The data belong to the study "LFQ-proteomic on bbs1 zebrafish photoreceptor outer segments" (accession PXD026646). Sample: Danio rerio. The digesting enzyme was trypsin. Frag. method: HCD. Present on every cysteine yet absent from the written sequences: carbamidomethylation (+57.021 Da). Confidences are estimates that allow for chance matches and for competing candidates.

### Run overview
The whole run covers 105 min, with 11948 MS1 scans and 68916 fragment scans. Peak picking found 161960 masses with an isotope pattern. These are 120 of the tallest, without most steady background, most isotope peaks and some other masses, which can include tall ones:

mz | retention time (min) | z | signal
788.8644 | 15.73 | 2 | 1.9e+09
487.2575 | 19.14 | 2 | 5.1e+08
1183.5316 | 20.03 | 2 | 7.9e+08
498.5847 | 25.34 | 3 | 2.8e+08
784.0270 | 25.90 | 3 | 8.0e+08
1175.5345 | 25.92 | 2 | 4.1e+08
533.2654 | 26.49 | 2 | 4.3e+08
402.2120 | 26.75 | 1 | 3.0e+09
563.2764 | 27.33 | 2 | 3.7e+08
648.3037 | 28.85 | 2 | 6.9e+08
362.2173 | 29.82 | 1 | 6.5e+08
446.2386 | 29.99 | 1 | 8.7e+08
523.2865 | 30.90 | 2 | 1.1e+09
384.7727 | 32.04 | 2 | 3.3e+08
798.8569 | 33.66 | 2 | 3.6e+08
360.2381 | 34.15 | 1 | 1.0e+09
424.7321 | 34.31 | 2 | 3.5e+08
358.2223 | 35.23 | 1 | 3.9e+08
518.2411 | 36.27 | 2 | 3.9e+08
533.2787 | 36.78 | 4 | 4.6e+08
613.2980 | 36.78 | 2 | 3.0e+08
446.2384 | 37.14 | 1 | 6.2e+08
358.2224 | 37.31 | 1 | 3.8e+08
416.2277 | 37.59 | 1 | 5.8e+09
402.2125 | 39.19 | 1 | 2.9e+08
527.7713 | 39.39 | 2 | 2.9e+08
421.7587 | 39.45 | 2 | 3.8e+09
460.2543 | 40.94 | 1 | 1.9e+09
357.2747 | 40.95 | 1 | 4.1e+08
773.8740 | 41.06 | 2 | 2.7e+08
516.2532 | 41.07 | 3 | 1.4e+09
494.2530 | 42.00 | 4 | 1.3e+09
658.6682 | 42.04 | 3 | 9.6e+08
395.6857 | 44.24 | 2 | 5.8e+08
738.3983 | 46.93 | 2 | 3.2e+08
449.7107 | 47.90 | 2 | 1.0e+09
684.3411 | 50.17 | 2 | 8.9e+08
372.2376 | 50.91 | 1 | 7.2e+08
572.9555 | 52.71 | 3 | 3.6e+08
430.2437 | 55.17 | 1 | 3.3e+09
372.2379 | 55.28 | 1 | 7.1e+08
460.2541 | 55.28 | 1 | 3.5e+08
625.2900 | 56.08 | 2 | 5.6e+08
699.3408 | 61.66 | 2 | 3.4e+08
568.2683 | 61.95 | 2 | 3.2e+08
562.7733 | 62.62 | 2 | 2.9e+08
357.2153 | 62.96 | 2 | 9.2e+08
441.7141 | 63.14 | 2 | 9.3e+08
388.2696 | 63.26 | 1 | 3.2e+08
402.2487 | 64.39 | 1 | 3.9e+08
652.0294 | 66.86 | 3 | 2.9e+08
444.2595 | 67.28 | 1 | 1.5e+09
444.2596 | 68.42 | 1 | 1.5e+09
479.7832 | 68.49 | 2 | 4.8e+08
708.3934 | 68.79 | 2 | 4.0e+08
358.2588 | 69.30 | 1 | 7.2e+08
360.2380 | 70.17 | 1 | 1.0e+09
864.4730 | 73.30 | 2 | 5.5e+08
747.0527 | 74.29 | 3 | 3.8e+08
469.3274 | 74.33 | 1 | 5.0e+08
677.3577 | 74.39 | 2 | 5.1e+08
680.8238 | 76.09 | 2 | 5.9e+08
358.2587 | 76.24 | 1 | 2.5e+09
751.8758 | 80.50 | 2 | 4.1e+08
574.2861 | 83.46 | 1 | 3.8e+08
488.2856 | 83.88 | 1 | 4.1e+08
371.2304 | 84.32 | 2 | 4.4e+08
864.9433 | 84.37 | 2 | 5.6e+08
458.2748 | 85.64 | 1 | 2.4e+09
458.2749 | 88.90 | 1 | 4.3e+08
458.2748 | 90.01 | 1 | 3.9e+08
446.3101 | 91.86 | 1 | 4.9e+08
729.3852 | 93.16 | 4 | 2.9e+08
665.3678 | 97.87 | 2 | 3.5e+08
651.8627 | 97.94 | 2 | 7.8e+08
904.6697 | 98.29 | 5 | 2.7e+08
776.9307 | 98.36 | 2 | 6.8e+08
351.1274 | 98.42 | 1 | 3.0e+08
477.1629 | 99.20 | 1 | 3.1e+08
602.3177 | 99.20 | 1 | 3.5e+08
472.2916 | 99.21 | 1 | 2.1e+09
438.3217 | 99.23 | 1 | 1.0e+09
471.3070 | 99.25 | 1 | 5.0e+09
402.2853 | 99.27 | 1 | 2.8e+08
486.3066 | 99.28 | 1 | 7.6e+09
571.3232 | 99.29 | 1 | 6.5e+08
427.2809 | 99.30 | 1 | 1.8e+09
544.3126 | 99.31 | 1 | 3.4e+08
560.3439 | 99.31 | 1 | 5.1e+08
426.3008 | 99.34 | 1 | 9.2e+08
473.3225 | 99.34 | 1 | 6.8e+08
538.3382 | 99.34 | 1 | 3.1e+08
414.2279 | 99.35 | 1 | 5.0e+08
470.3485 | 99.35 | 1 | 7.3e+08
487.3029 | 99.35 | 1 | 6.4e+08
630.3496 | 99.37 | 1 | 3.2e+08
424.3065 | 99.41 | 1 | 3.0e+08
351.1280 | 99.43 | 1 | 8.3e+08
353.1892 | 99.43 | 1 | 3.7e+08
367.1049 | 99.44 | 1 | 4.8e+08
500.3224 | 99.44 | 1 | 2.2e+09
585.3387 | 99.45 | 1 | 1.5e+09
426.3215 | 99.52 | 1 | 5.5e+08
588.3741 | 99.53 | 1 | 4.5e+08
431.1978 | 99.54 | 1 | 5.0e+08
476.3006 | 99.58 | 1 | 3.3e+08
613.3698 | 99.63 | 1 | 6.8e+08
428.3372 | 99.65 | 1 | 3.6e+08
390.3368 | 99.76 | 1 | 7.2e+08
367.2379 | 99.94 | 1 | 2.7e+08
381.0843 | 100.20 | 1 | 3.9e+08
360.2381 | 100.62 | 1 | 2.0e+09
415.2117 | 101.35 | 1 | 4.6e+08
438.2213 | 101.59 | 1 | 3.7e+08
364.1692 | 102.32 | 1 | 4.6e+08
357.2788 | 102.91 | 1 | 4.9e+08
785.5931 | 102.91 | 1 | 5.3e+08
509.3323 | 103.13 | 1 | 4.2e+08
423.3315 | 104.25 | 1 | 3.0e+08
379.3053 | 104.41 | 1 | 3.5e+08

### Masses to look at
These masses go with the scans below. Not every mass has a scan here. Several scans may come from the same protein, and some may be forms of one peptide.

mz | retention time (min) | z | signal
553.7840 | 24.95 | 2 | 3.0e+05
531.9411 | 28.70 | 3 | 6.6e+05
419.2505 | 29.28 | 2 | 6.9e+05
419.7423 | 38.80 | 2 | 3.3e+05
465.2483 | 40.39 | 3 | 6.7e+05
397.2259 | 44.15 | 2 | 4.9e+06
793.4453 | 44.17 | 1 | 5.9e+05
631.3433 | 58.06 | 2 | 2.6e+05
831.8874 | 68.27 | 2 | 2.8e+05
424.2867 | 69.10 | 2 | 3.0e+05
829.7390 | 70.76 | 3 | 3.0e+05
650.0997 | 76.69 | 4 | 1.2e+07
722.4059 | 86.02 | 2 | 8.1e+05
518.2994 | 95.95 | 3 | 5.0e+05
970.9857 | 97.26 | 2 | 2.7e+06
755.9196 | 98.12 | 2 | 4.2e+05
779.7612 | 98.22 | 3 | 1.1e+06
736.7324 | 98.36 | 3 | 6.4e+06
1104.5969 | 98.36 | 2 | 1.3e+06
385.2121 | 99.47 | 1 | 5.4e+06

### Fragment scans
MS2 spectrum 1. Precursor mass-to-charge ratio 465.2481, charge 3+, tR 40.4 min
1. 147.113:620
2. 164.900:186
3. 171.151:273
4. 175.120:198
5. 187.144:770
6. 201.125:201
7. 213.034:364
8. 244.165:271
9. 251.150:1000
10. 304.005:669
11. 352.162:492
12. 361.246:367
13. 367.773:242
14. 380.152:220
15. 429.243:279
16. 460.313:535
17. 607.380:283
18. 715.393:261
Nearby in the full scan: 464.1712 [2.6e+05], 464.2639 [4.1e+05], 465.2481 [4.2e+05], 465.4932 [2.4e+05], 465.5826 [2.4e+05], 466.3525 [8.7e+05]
Peak identities: none made
Putative IDs: none found

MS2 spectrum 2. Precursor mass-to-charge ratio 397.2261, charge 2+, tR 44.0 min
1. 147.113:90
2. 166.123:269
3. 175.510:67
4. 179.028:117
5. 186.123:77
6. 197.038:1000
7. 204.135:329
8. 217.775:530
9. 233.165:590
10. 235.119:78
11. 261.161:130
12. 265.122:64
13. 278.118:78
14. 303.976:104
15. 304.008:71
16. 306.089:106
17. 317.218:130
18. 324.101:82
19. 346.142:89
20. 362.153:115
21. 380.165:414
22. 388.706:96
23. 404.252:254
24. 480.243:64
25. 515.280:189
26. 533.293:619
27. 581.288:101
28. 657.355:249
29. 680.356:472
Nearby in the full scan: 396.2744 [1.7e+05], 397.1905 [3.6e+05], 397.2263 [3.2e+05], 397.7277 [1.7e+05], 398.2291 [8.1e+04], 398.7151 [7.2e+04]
Peak identities:
| m/z | ion |
|---|---|
| 147.113 | y1+ |
| 186.123 | y2-H2O+ |
| 204.135 | y2+ |
| 233.165 | a2+ |
| 261.161 | b2+ |
| 317.218 | y3+ |
| 388.706 | parent-NH3++ |
| 404.252 | y4+ |
| 515.280 | y5-H2O+ |
| 533.293 | y5+ |
| 680.356 | y6+ |
Putative IDs:
1. LFESIGK: near certain, 99%

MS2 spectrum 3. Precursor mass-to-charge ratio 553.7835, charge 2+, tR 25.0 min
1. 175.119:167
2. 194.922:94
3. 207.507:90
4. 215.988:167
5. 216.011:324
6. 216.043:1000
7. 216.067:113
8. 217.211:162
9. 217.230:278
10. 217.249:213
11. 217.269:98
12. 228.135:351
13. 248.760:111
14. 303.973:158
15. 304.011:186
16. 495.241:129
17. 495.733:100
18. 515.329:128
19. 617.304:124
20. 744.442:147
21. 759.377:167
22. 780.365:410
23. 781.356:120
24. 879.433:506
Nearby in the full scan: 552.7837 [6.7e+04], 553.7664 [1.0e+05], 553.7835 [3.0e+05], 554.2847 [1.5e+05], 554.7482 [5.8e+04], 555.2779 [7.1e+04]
Peak identities:
| m/z | ion |
|---|---|
| 175.119 | y1+ |
| 228.135 | b2+ |
| 495.241 | y8-H2O++ |
| 495.733 | y8-NH3++ |
| 617.304 | y5+ |
| 780.365 | y6+ |
| 879.433 | y7+ |
Putative IDs:
1. VQVYQEANR: near certain, 99%

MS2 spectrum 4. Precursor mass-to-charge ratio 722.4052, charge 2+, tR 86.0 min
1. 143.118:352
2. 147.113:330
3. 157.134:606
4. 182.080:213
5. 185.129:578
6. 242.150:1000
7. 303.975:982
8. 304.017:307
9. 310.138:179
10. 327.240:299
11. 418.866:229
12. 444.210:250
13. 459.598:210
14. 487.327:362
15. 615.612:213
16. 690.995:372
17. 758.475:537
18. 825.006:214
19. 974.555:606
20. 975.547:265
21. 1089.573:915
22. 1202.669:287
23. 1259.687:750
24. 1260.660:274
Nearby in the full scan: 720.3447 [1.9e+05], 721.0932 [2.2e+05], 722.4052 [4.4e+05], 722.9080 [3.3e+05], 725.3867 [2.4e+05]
Peak identities:
| m/z | ion |
|---|---|
| 147.113 | y1+ |
| 157.134 | a2+ |
| 185.129 | b2+ |
| 242.150 | b3+ |
| 487.327 | y4+ |
| 758.475 | y7+ |
| 974.555 | y9+ |
| 1089.573 | y10+ |
| 1202.669 | y11+ |
| 1259.687 | y12+ |
Putative IDs:
1. ALGLDSESAILNLK: near certain, 99%

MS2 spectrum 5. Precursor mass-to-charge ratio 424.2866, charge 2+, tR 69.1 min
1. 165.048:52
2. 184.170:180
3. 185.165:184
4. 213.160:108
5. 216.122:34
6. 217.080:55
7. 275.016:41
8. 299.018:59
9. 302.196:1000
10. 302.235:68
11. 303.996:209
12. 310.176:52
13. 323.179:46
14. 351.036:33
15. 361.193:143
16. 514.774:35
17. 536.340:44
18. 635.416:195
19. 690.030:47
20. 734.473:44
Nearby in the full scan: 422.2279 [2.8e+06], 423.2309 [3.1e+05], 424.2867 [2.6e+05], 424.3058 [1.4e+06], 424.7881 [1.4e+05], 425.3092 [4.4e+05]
Peak identities:
| m/z | ion |
|---|---|
| 185.165 | a2+ |
| 213.160 | b2+ |
| 310.176 | y2+ |
| 536.340 | y4+ |
| 635.416 | y5+ |
| 734.473 | y6+ |
Putative IDs:
1. IVVLLYK: toss-up, 50%
2. LVVLLYK: toss-up, 50%
Mass alone cannot separate the I and L versions.

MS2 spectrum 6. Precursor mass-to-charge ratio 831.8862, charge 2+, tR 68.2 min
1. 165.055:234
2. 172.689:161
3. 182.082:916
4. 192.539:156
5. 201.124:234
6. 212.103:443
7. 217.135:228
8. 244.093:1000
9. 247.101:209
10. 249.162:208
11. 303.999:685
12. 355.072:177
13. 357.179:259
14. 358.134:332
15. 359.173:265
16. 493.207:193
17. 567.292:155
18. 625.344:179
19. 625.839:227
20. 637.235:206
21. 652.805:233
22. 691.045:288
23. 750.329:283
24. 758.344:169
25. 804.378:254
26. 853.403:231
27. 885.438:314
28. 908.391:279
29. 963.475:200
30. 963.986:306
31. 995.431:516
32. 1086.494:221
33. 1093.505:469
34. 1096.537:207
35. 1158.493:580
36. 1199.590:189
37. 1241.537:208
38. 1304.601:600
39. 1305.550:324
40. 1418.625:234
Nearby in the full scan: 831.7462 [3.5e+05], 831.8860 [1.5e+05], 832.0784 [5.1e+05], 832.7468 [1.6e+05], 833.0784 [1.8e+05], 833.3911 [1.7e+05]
Peak identities:
| m/z | ion |
|---|---|
| 217.135 | a2+ |
| 359.173 | b3+ |
| 652.805 | y11++ |
| 750.329 | y6+ |
| 758.344 | y13++ |
| 1093.505 | y9+ |
| 1304.601 | y11+ |
| 1418.625 | y12+ |
Putative IDs:
1. FPNPNPFVEEDTEK: very likely, 90%

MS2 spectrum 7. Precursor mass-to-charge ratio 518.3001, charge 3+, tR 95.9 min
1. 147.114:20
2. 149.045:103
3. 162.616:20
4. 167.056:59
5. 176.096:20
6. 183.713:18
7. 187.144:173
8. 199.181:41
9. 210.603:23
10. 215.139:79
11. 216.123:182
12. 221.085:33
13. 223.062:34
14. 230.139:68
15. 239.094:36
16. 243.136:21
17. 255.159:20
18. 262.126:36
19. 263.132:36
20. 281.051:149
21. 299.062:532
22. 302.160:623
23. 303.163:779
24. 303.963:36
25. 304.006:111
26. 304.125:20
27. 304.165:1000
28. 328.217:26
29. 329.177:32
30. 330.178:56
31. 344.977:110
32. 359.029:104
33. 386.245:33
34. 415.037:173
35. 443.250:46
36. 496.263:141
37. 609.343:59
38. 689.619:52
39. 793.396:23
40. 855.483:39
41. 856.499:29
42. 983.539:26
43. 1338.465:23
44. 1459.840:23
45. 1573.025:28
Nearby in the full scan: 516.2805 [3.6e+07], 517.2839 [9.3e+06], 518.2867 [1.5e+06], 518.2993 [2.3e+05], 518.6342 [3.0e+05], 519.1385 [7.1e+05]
Peak identities:
| m/z | ion |
|---|---|
| 187.144 | a2+ |
| 215.139 | b2+ |
| 328.217 | b3+ |
| 496.263 | y4+ |
| 609.343 | y5+ |
| 855.483 | y7+ |
| 983.539 | y8+ |
Putative IDs:
1. TLLLEQFVLPHSR: very likely, 90%

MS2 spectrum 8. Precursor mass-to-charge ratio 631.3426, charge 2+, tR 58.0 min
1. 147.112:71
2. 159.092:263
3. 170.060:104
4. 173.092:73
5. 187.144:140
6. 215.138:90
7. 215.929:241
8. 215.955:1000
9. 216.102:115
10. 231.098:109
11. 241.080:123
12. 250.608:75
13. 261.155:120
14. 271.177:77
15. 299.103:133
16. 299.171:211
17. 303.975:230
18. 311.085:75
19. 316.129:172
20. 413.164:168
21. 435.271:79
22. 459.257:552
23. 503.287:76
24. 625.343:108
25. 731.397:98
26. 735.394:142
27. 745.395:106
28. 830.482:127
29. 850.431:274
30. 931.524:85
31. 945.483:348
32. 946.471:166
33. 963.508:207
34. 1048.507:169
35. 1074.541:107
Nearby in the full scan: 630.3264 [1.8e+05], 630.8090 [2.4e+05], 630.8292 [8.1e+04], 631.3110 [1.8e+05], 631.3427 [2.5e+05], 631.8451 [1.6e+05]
Peak identities:
| m/z | ion |
|---|---|
| 147.112 | y1+ |
| 271.177 | a3+ |
| 299.171 | b3+ |
| 459.257 | y4+ |
| 735.394 | y6+ |
| 850.431 | y7+ |
| 946.471 | y8-NH3+ |
| 963.508 | y8+ |
| 1074.541 | y9-NH3+ |
Putative IDs:
1. LGQLDYLPSQK: near certain, 99%

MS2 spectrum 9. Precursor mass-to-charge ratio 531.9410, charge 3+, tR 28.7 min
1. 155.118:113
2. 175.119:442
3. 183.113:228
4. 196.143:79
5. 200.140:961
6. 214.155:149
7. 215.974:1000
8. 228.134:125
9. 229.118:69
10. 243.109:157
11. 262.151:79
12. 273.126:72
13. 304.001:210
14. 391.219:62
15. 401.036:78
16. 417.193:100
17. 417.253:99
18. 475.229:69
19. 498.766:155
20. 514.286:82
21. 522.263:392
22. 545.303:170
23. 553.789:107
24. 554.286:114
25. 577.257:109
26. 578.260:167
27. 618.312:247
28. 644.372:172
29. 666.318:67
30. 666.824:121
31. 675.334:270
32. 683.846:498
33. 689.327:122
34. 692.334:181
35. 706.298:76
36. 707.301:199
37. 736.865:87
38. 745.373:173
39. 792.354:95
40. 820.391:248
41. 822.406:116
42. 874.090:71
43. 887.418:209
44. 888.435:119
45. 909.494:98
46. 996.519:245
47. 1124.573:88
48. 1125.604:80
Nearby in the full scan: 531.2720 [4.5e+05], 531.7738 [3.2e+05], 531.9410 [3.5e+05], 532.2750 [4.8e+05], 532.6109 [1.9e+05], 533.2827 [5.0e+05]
Peak identities:
| m/z | ion |
|---|---|
| 175.119 | y1+ |
| 200.140 | a2+ |
| 228.134 | b2+ |
| 229.118 | int. VE |
| 243.109 | int. NQ |
| 391.219 | y6++ |
| 498.766 | y9++ |
| 545.303 | y4+ |
| 553.789 | y10-H2O++ |
| 554.286 | y10-NH3++ |
| 618.312 | y11-NH3++ |
| 644.372 | y5+ |
| 675.334 | y12-NH3++ |
| 683.846 | y12++ |
| 909.494 | y8+ |
| 996.519 | y9+ |
| 1124.573 | y10+ |
Putative IDs:
1. NINQQSGAHVELQR: near certain, 99%

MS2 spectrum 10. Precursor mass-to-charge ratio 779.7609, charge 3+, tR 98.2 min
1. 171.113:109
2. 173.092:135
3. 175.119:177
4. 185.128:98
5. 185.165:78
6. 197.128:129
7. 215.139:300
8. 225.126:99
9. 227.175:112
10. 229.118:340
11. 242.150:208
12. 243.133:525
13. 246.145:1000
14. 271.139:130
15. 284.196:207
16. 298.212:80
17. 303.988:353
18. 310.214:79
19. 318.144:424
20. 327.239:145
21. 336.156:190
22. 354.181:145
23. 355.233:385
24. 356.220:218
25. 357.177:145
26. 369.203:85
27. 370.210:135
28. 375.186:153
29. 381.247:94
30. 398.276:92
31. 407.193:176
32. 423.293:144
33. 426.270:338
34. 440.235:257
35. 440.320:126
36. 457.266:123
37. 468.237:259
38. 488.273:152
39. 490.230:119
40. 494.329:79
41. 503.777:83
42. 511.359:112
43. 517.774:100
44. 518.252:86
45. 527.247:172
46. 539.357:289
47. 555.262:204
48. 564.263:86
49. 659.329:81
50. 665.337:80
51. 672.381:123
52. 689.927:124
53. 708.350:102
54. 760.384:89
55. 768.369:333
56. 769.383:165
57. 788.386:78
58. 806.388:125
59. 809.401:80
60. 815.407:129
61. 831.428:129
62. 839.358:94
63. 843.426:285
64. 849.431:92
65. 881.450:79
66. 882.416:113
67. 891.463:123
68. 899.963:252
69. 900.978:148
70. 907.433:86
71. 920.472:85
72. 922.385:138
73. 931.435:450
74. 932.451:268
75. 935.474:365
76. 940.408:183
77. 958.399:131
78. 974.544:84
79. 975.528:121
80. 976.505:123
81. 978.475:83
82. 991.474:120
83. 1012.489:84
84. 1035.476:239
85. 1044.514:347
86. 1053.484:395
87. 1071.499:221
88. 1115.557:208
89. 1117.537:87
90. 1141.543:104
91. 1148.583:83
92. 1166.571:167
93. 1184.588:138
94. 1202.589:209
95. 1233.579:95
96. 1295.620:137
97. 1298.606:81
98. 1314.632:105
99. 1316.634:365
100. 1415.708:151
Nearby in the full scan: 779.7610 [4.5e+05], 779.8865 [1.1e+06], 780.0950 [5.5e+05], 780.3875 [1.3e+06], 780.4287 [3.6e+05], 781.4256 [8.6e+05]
Peak identities:
| m/z | ion |
|---|---|
| 171.113 | b2+ |
| 175.119 | y1+ |
| 242.150 | int. GLA |
| 271.139 | int. GGGV |
| 284.196 | b3+ |
| 298.212 | int. LAL |
| 327.239 | a4+ |
| 355.233 | b4+ |
| 369.203 | y3+ |
| 370.210 | int. GVVN |
| 440.235 | y4+ |
| 511.359 | a6+ |
| 539.357 | b6+ |
| 555.262 | y5+ |
| 708.350 | y13++ |
| 768.369 | y7+ |
| 806.388 | y16-NH3++ |
| 843.426 | y17++ |
| 899.963 | y18++ |
| 931.435 | y8+ |
| 935.474 | y19++ |
| 1044.514 | y9+ |
| 1115.557 | y10+ |
| 1184.588 | y11-H2O+ |
| 1202.589 | y11+ |
| 1316.634 | y12+ |
| 1415.708 | y13+ |
Putative IDs:
1. LGLALAIGGGVVNSALYNVDAGHR: near certain, 99%

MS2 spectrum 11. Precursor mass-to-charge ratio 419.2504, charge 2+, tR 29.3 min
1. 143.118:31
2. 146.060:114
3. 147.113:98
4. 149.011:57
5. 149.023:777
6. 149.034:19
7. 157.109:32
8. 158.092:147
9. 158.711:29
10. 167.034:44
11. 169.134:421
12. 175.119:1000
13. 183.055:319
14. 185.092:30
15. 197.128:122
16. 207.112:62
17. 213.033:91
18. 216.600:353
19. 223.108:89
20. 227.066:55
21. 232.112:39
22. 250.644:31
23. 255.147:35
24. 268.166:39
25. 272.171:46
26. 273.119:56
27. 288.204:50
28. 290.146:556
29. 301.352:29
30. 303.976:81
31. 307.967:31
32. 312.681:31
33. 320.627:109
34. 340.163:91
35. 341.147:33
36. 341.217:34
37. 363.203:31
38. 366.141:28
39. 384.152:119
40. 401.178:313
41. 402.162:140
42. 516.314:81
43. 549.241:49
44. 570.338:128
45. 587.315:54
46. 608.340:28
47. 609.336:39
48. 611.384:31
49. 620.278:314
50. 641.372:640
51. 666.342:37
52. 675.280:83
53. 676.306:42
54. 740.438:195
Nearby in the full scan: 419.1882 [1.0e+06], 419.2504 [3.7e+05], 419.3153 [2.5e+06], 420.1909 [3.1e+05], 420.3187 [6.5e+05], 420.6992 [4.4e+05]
Peak identities:
| m/z | ion |
|---|---|
| 157.109 | y1-H2O+ |
| 158.092 | y1-NH3+ |
| 169.134 | a2+ |
| 175.119 | y1+ |
| 197.128 | b2+ |
| 255.147 | y2-NH3+ |
| 268.166 | b3+ |
| 272.171 | y2+ |
| 312.681 | y6-NH3++ |
| 570.338 | y5+ |
| 641.372 | y6+ |
| 740.438 | y7+ |
Putative IDs:
1. PVAGQLPR: very likely, 95%

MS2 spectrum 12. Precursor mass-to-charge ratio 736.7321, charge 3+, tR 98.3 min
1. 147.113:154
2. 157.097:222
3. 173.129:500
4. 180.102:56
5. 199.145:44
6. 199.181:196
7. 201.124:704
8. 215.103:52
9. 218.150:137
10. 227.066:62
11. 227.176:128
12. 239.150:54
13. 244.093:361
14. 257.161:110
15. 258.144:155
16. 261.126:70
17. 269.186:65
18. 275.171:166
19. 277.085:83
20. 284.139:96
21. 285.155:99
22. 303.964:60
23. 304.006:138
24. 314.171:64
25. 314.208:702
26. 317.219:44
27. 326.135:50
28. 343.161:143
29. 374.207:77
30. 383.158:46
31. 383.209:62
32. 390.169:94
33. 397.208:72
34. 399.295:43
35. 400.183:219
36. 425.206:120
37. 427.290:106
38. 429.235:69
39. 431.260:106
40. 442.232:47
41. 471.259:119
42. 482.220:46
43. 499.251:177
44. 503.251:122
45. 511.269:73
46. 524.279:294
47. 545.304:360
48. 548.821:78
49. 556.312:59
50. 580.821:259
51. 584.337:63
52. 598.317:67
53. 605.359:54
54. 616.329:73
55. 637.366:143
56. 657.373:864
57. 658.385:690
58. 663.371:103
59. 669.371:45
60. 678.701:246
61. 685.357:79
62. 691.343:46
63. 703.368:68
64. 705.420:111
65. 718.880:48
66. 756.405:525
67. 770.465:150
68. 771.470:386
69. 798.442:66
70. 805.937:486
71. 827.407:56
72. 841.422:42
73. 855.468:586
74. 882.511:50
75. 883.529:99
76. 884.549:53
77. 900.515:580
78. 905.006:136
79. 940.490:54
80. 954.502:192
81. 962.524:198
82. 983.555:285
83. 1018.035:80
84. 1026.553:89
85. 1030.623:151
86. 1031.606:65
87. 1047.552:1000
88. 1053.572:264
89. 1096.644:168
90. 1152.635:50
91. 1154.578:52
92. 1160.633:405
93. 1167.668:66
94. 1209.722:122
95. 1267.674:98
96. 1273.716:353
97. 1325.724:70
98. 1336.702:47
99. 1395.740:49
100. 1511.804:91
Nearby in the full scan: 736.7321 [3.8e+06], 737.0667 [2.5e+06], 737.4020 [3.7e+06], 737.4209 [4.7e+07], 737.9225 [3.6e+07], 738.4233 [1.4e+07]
Peak identities:
| m/z | ion |
|---|---|
| 147.113 | y1+ |
| 157.097 | b2+ |
| 244.093 | int. GEG |
| 257.161 | a3+ |
| 258.144 | y2-NH3+ |
| 275.171 | y2+ |
| 285.155 | b3+ |
| 314.171 | int. DVV |
| 343.161 | int. VQD |
| 383.158 | b4-NH3+ |
| 383.209 | int. PWV |
| 400.183 | b4+ |
| 442.232 | int. VQDV |
| 471.259 | a5+ |
| 482.220 | b5-NH3+ |
| 499.251 | b5+ |
| 511.269 | int. PWVQ |
| 584.337 | y9++ |
| 598.317 | b6+ |
| 657.373 | y5+ |
| 663.371 | y11++ |
| 718.880 | y12-H2O++ |
| 756.405 | y13++ |
| 770.465 | y6+ |
| 805.937 | y14++ |
| 855.468 | y15++ |
| 883.529 | y7+ |
| 905.006 | y16++ |
| 962.524 | y17++ |
| 1018.035 | y18-NH3++ |
| 1026.553 | y18++ |
| 1167.668 | y9+ |
| 1325.724 | y11+ |
| 1511.804 | y13+ |
Putative IDs:
1. GVQDVVVGEGTHFLIPWVQK: near certain, 99%

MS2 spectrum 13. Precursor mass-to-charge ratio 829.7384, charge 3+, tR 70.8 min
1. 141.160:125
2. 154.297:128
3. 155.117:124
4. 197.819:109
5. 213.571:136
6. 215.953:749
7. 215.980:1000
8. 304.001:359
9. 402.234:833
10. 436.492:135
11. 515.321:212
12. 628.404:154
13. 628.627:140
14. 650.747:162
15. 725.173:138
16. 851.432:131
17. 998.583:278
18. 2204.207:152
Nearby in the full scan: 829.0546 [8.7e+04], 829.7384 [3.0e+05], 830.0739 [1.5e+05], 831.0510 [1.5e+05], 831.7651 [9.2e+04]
Peak identities:
| m/z | ion |
|---|---|
| 402.234 | y4+ |
| 515.321 | y5+ |
| 628.404 | y6+ |
| 650.747 | b13-H2O++ |
| 998.583 | y9+ |
Putative IDs:
1. NGPGFHSQM(+15.99)DGSSAVQEILIPASK picked at isotope +1: toss-up, 60%

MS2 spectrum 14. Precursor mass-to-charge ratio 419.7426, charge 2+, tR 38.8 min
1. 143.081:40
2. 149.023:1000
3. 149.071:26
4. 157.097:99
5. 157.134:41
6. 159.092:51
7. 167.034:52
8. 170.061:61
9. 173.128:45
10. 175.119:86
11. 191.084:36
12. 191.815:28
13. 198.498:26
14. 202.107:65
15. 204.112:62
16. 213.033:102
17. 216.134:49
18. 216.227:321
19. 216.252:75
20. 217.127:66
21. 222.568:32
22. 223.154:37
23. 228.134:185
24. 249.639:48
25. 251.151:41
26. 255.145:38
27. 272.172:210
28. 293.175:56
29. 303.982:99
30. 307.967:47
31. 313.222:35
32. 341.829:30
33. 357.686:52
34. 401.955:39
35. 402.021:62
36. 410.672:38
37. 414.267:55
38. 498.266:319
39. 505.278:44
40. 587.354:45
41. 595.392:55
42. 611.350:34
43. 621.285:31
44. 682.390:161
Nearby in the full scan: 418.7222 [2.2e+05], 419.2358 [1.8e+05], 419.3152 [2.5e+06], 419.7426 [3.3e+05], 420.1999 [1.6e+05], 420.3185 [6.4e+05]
Peak identities:
| m/z | ion |
|---|---|
| 157.097 | b2+ |
| 175.119 | y1+ |
| 228.134 | b3+ |
| 249.639 | y4++ |
| 255.145 | y2-NH3+ |
| 272.172 | y2+ |
| 498.266 | y4+ |
| 611.350 | y5+ |
| 682.390 | y6+ |
Putative IDs:
1. GVALPEPR: near certain, 98%

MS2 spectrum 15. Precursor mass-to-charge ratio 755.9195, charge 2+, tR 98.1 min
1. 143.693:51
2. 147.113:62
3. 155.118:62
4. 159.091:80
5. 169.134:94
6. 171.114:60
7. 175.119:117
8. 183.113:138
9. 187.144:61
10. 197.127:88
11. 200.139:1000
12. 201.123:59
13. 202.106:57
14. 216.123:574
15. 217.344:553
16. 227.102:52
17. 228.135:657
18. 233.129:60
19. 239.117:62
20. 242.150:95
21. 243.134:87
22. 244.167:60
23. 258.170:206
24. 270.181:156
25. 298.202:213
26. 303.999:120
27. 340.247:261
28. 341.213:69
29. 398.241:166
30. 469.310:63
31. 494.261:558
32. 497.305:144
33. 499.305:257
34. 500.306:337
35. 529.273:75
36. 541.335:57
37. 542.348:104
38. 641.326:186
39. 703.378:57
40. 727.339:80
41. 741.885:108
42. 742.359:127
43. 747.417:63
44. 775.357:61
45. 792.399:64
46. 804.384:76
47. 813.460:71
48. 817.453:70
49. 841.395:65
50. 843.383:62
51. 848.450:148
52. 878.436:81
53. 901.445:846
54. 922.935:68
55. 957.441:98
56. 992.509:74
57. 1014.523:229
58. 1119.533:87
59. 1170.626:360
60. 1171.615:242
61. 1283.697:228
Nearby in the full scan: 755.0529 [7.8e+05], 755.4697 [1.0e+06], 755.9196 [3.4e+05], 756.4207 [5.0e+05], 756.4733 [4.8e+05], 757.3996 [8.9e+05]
Peak identities:
| m/z | ion |
|---|---|
| 147.113 | y1+ |
| 171.114 | int. IG |
| 200.139 | a2+ |
| 228.135 | b2+ |
| 270.181 | int. IGV |
| 341.213 | b3+ |
| 398.241 | b4+ |
| 469.310 | a5+ |
| 494.261 | y4+ |
| 497.305 | b5+ |
| 641.326 | y5+ |
| 747.417 | parent-NH3++ |
| 804.384 | y6+ |
| 901.445 | y7+ |
| 1014.523 | y8+ |
| 1170.626 | y10+ |
| 1283.697 | y11+ |
Putative IDs:
1. NIIGVIPYFPYSK: near certain, 99%

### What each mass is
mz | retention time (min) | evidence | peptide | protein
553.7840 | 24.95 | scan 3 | VQVYQEANR | prpsap2
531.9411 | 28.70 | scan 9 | NINQQSGAHVELQR | fubp3
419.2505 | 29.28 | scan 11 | PVAGQLPR | phb
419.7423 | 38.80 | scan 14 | GVALPEPR | mrpl44
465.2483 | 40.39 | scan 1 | not assigned | -
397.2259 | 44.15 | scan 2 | LFESIGK | phb
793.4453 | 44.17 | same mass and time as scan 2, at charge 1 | LFESIGK | phb
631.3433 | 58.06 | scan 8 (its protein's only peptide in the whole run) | LGQLDYLPSQK | gna13a (rests on one peptide)
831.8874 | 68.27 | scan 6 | FPNPNPFVEEDTEK | eif3d
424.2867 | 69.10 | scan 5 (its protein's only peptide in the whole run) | IVVLLYK (I or L uncertain) | bzw1a (rests on one peptide)
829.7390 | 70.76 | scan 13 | NGPGFHSQM(+15.99)DGSSAVQEILIPASK picked at isotope +1 (uncertain) | fubp3, if the peptide is right
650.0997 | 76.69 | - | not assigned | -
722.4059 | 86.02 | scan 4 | ALGLDSESAILNLK | mrpl44
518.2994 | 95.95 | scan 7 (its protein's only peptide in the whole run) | TLLLEQFVLPHSR | pipox (rests on one peptide)
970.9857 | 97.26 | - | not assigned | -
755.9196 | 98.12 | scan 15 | NIIGVIPYFPYSK | prpsap2
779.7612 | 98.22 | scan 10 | LGLALAIGGGVVNSALYNVDAGHR | phb
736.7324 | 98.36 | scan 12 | GVQDVVVGEGTHFLIPWVQK | phb
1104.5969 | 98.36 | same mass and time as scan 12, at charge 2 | GVQDVVVGEGTHFLIPWVQK | phb
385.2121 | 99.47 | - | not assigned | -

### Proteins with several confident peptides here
- Scans 2, 10, 11 and 12: 4 peptides of Prohibitin 1 isoform X1 (phb, A0AC58IDC6). These scans cover residues 4-34, 43-62 and 97-104 of its 271 residues.
- Scans 3 and 15: 2 peptides of Phosphoribosyl pyrophosphate synthase-associated protein 2 (prpsap2, Q803V2). These scans cover residues 37-45 and 91-103 of its 357 residues.
- Scans 4 and 14: 2 peptides of Large ribosomal subunit protein mL44 (mrpl44, F1RB48). These scans cover residues 105-118 and 247-254 of its 332 residues.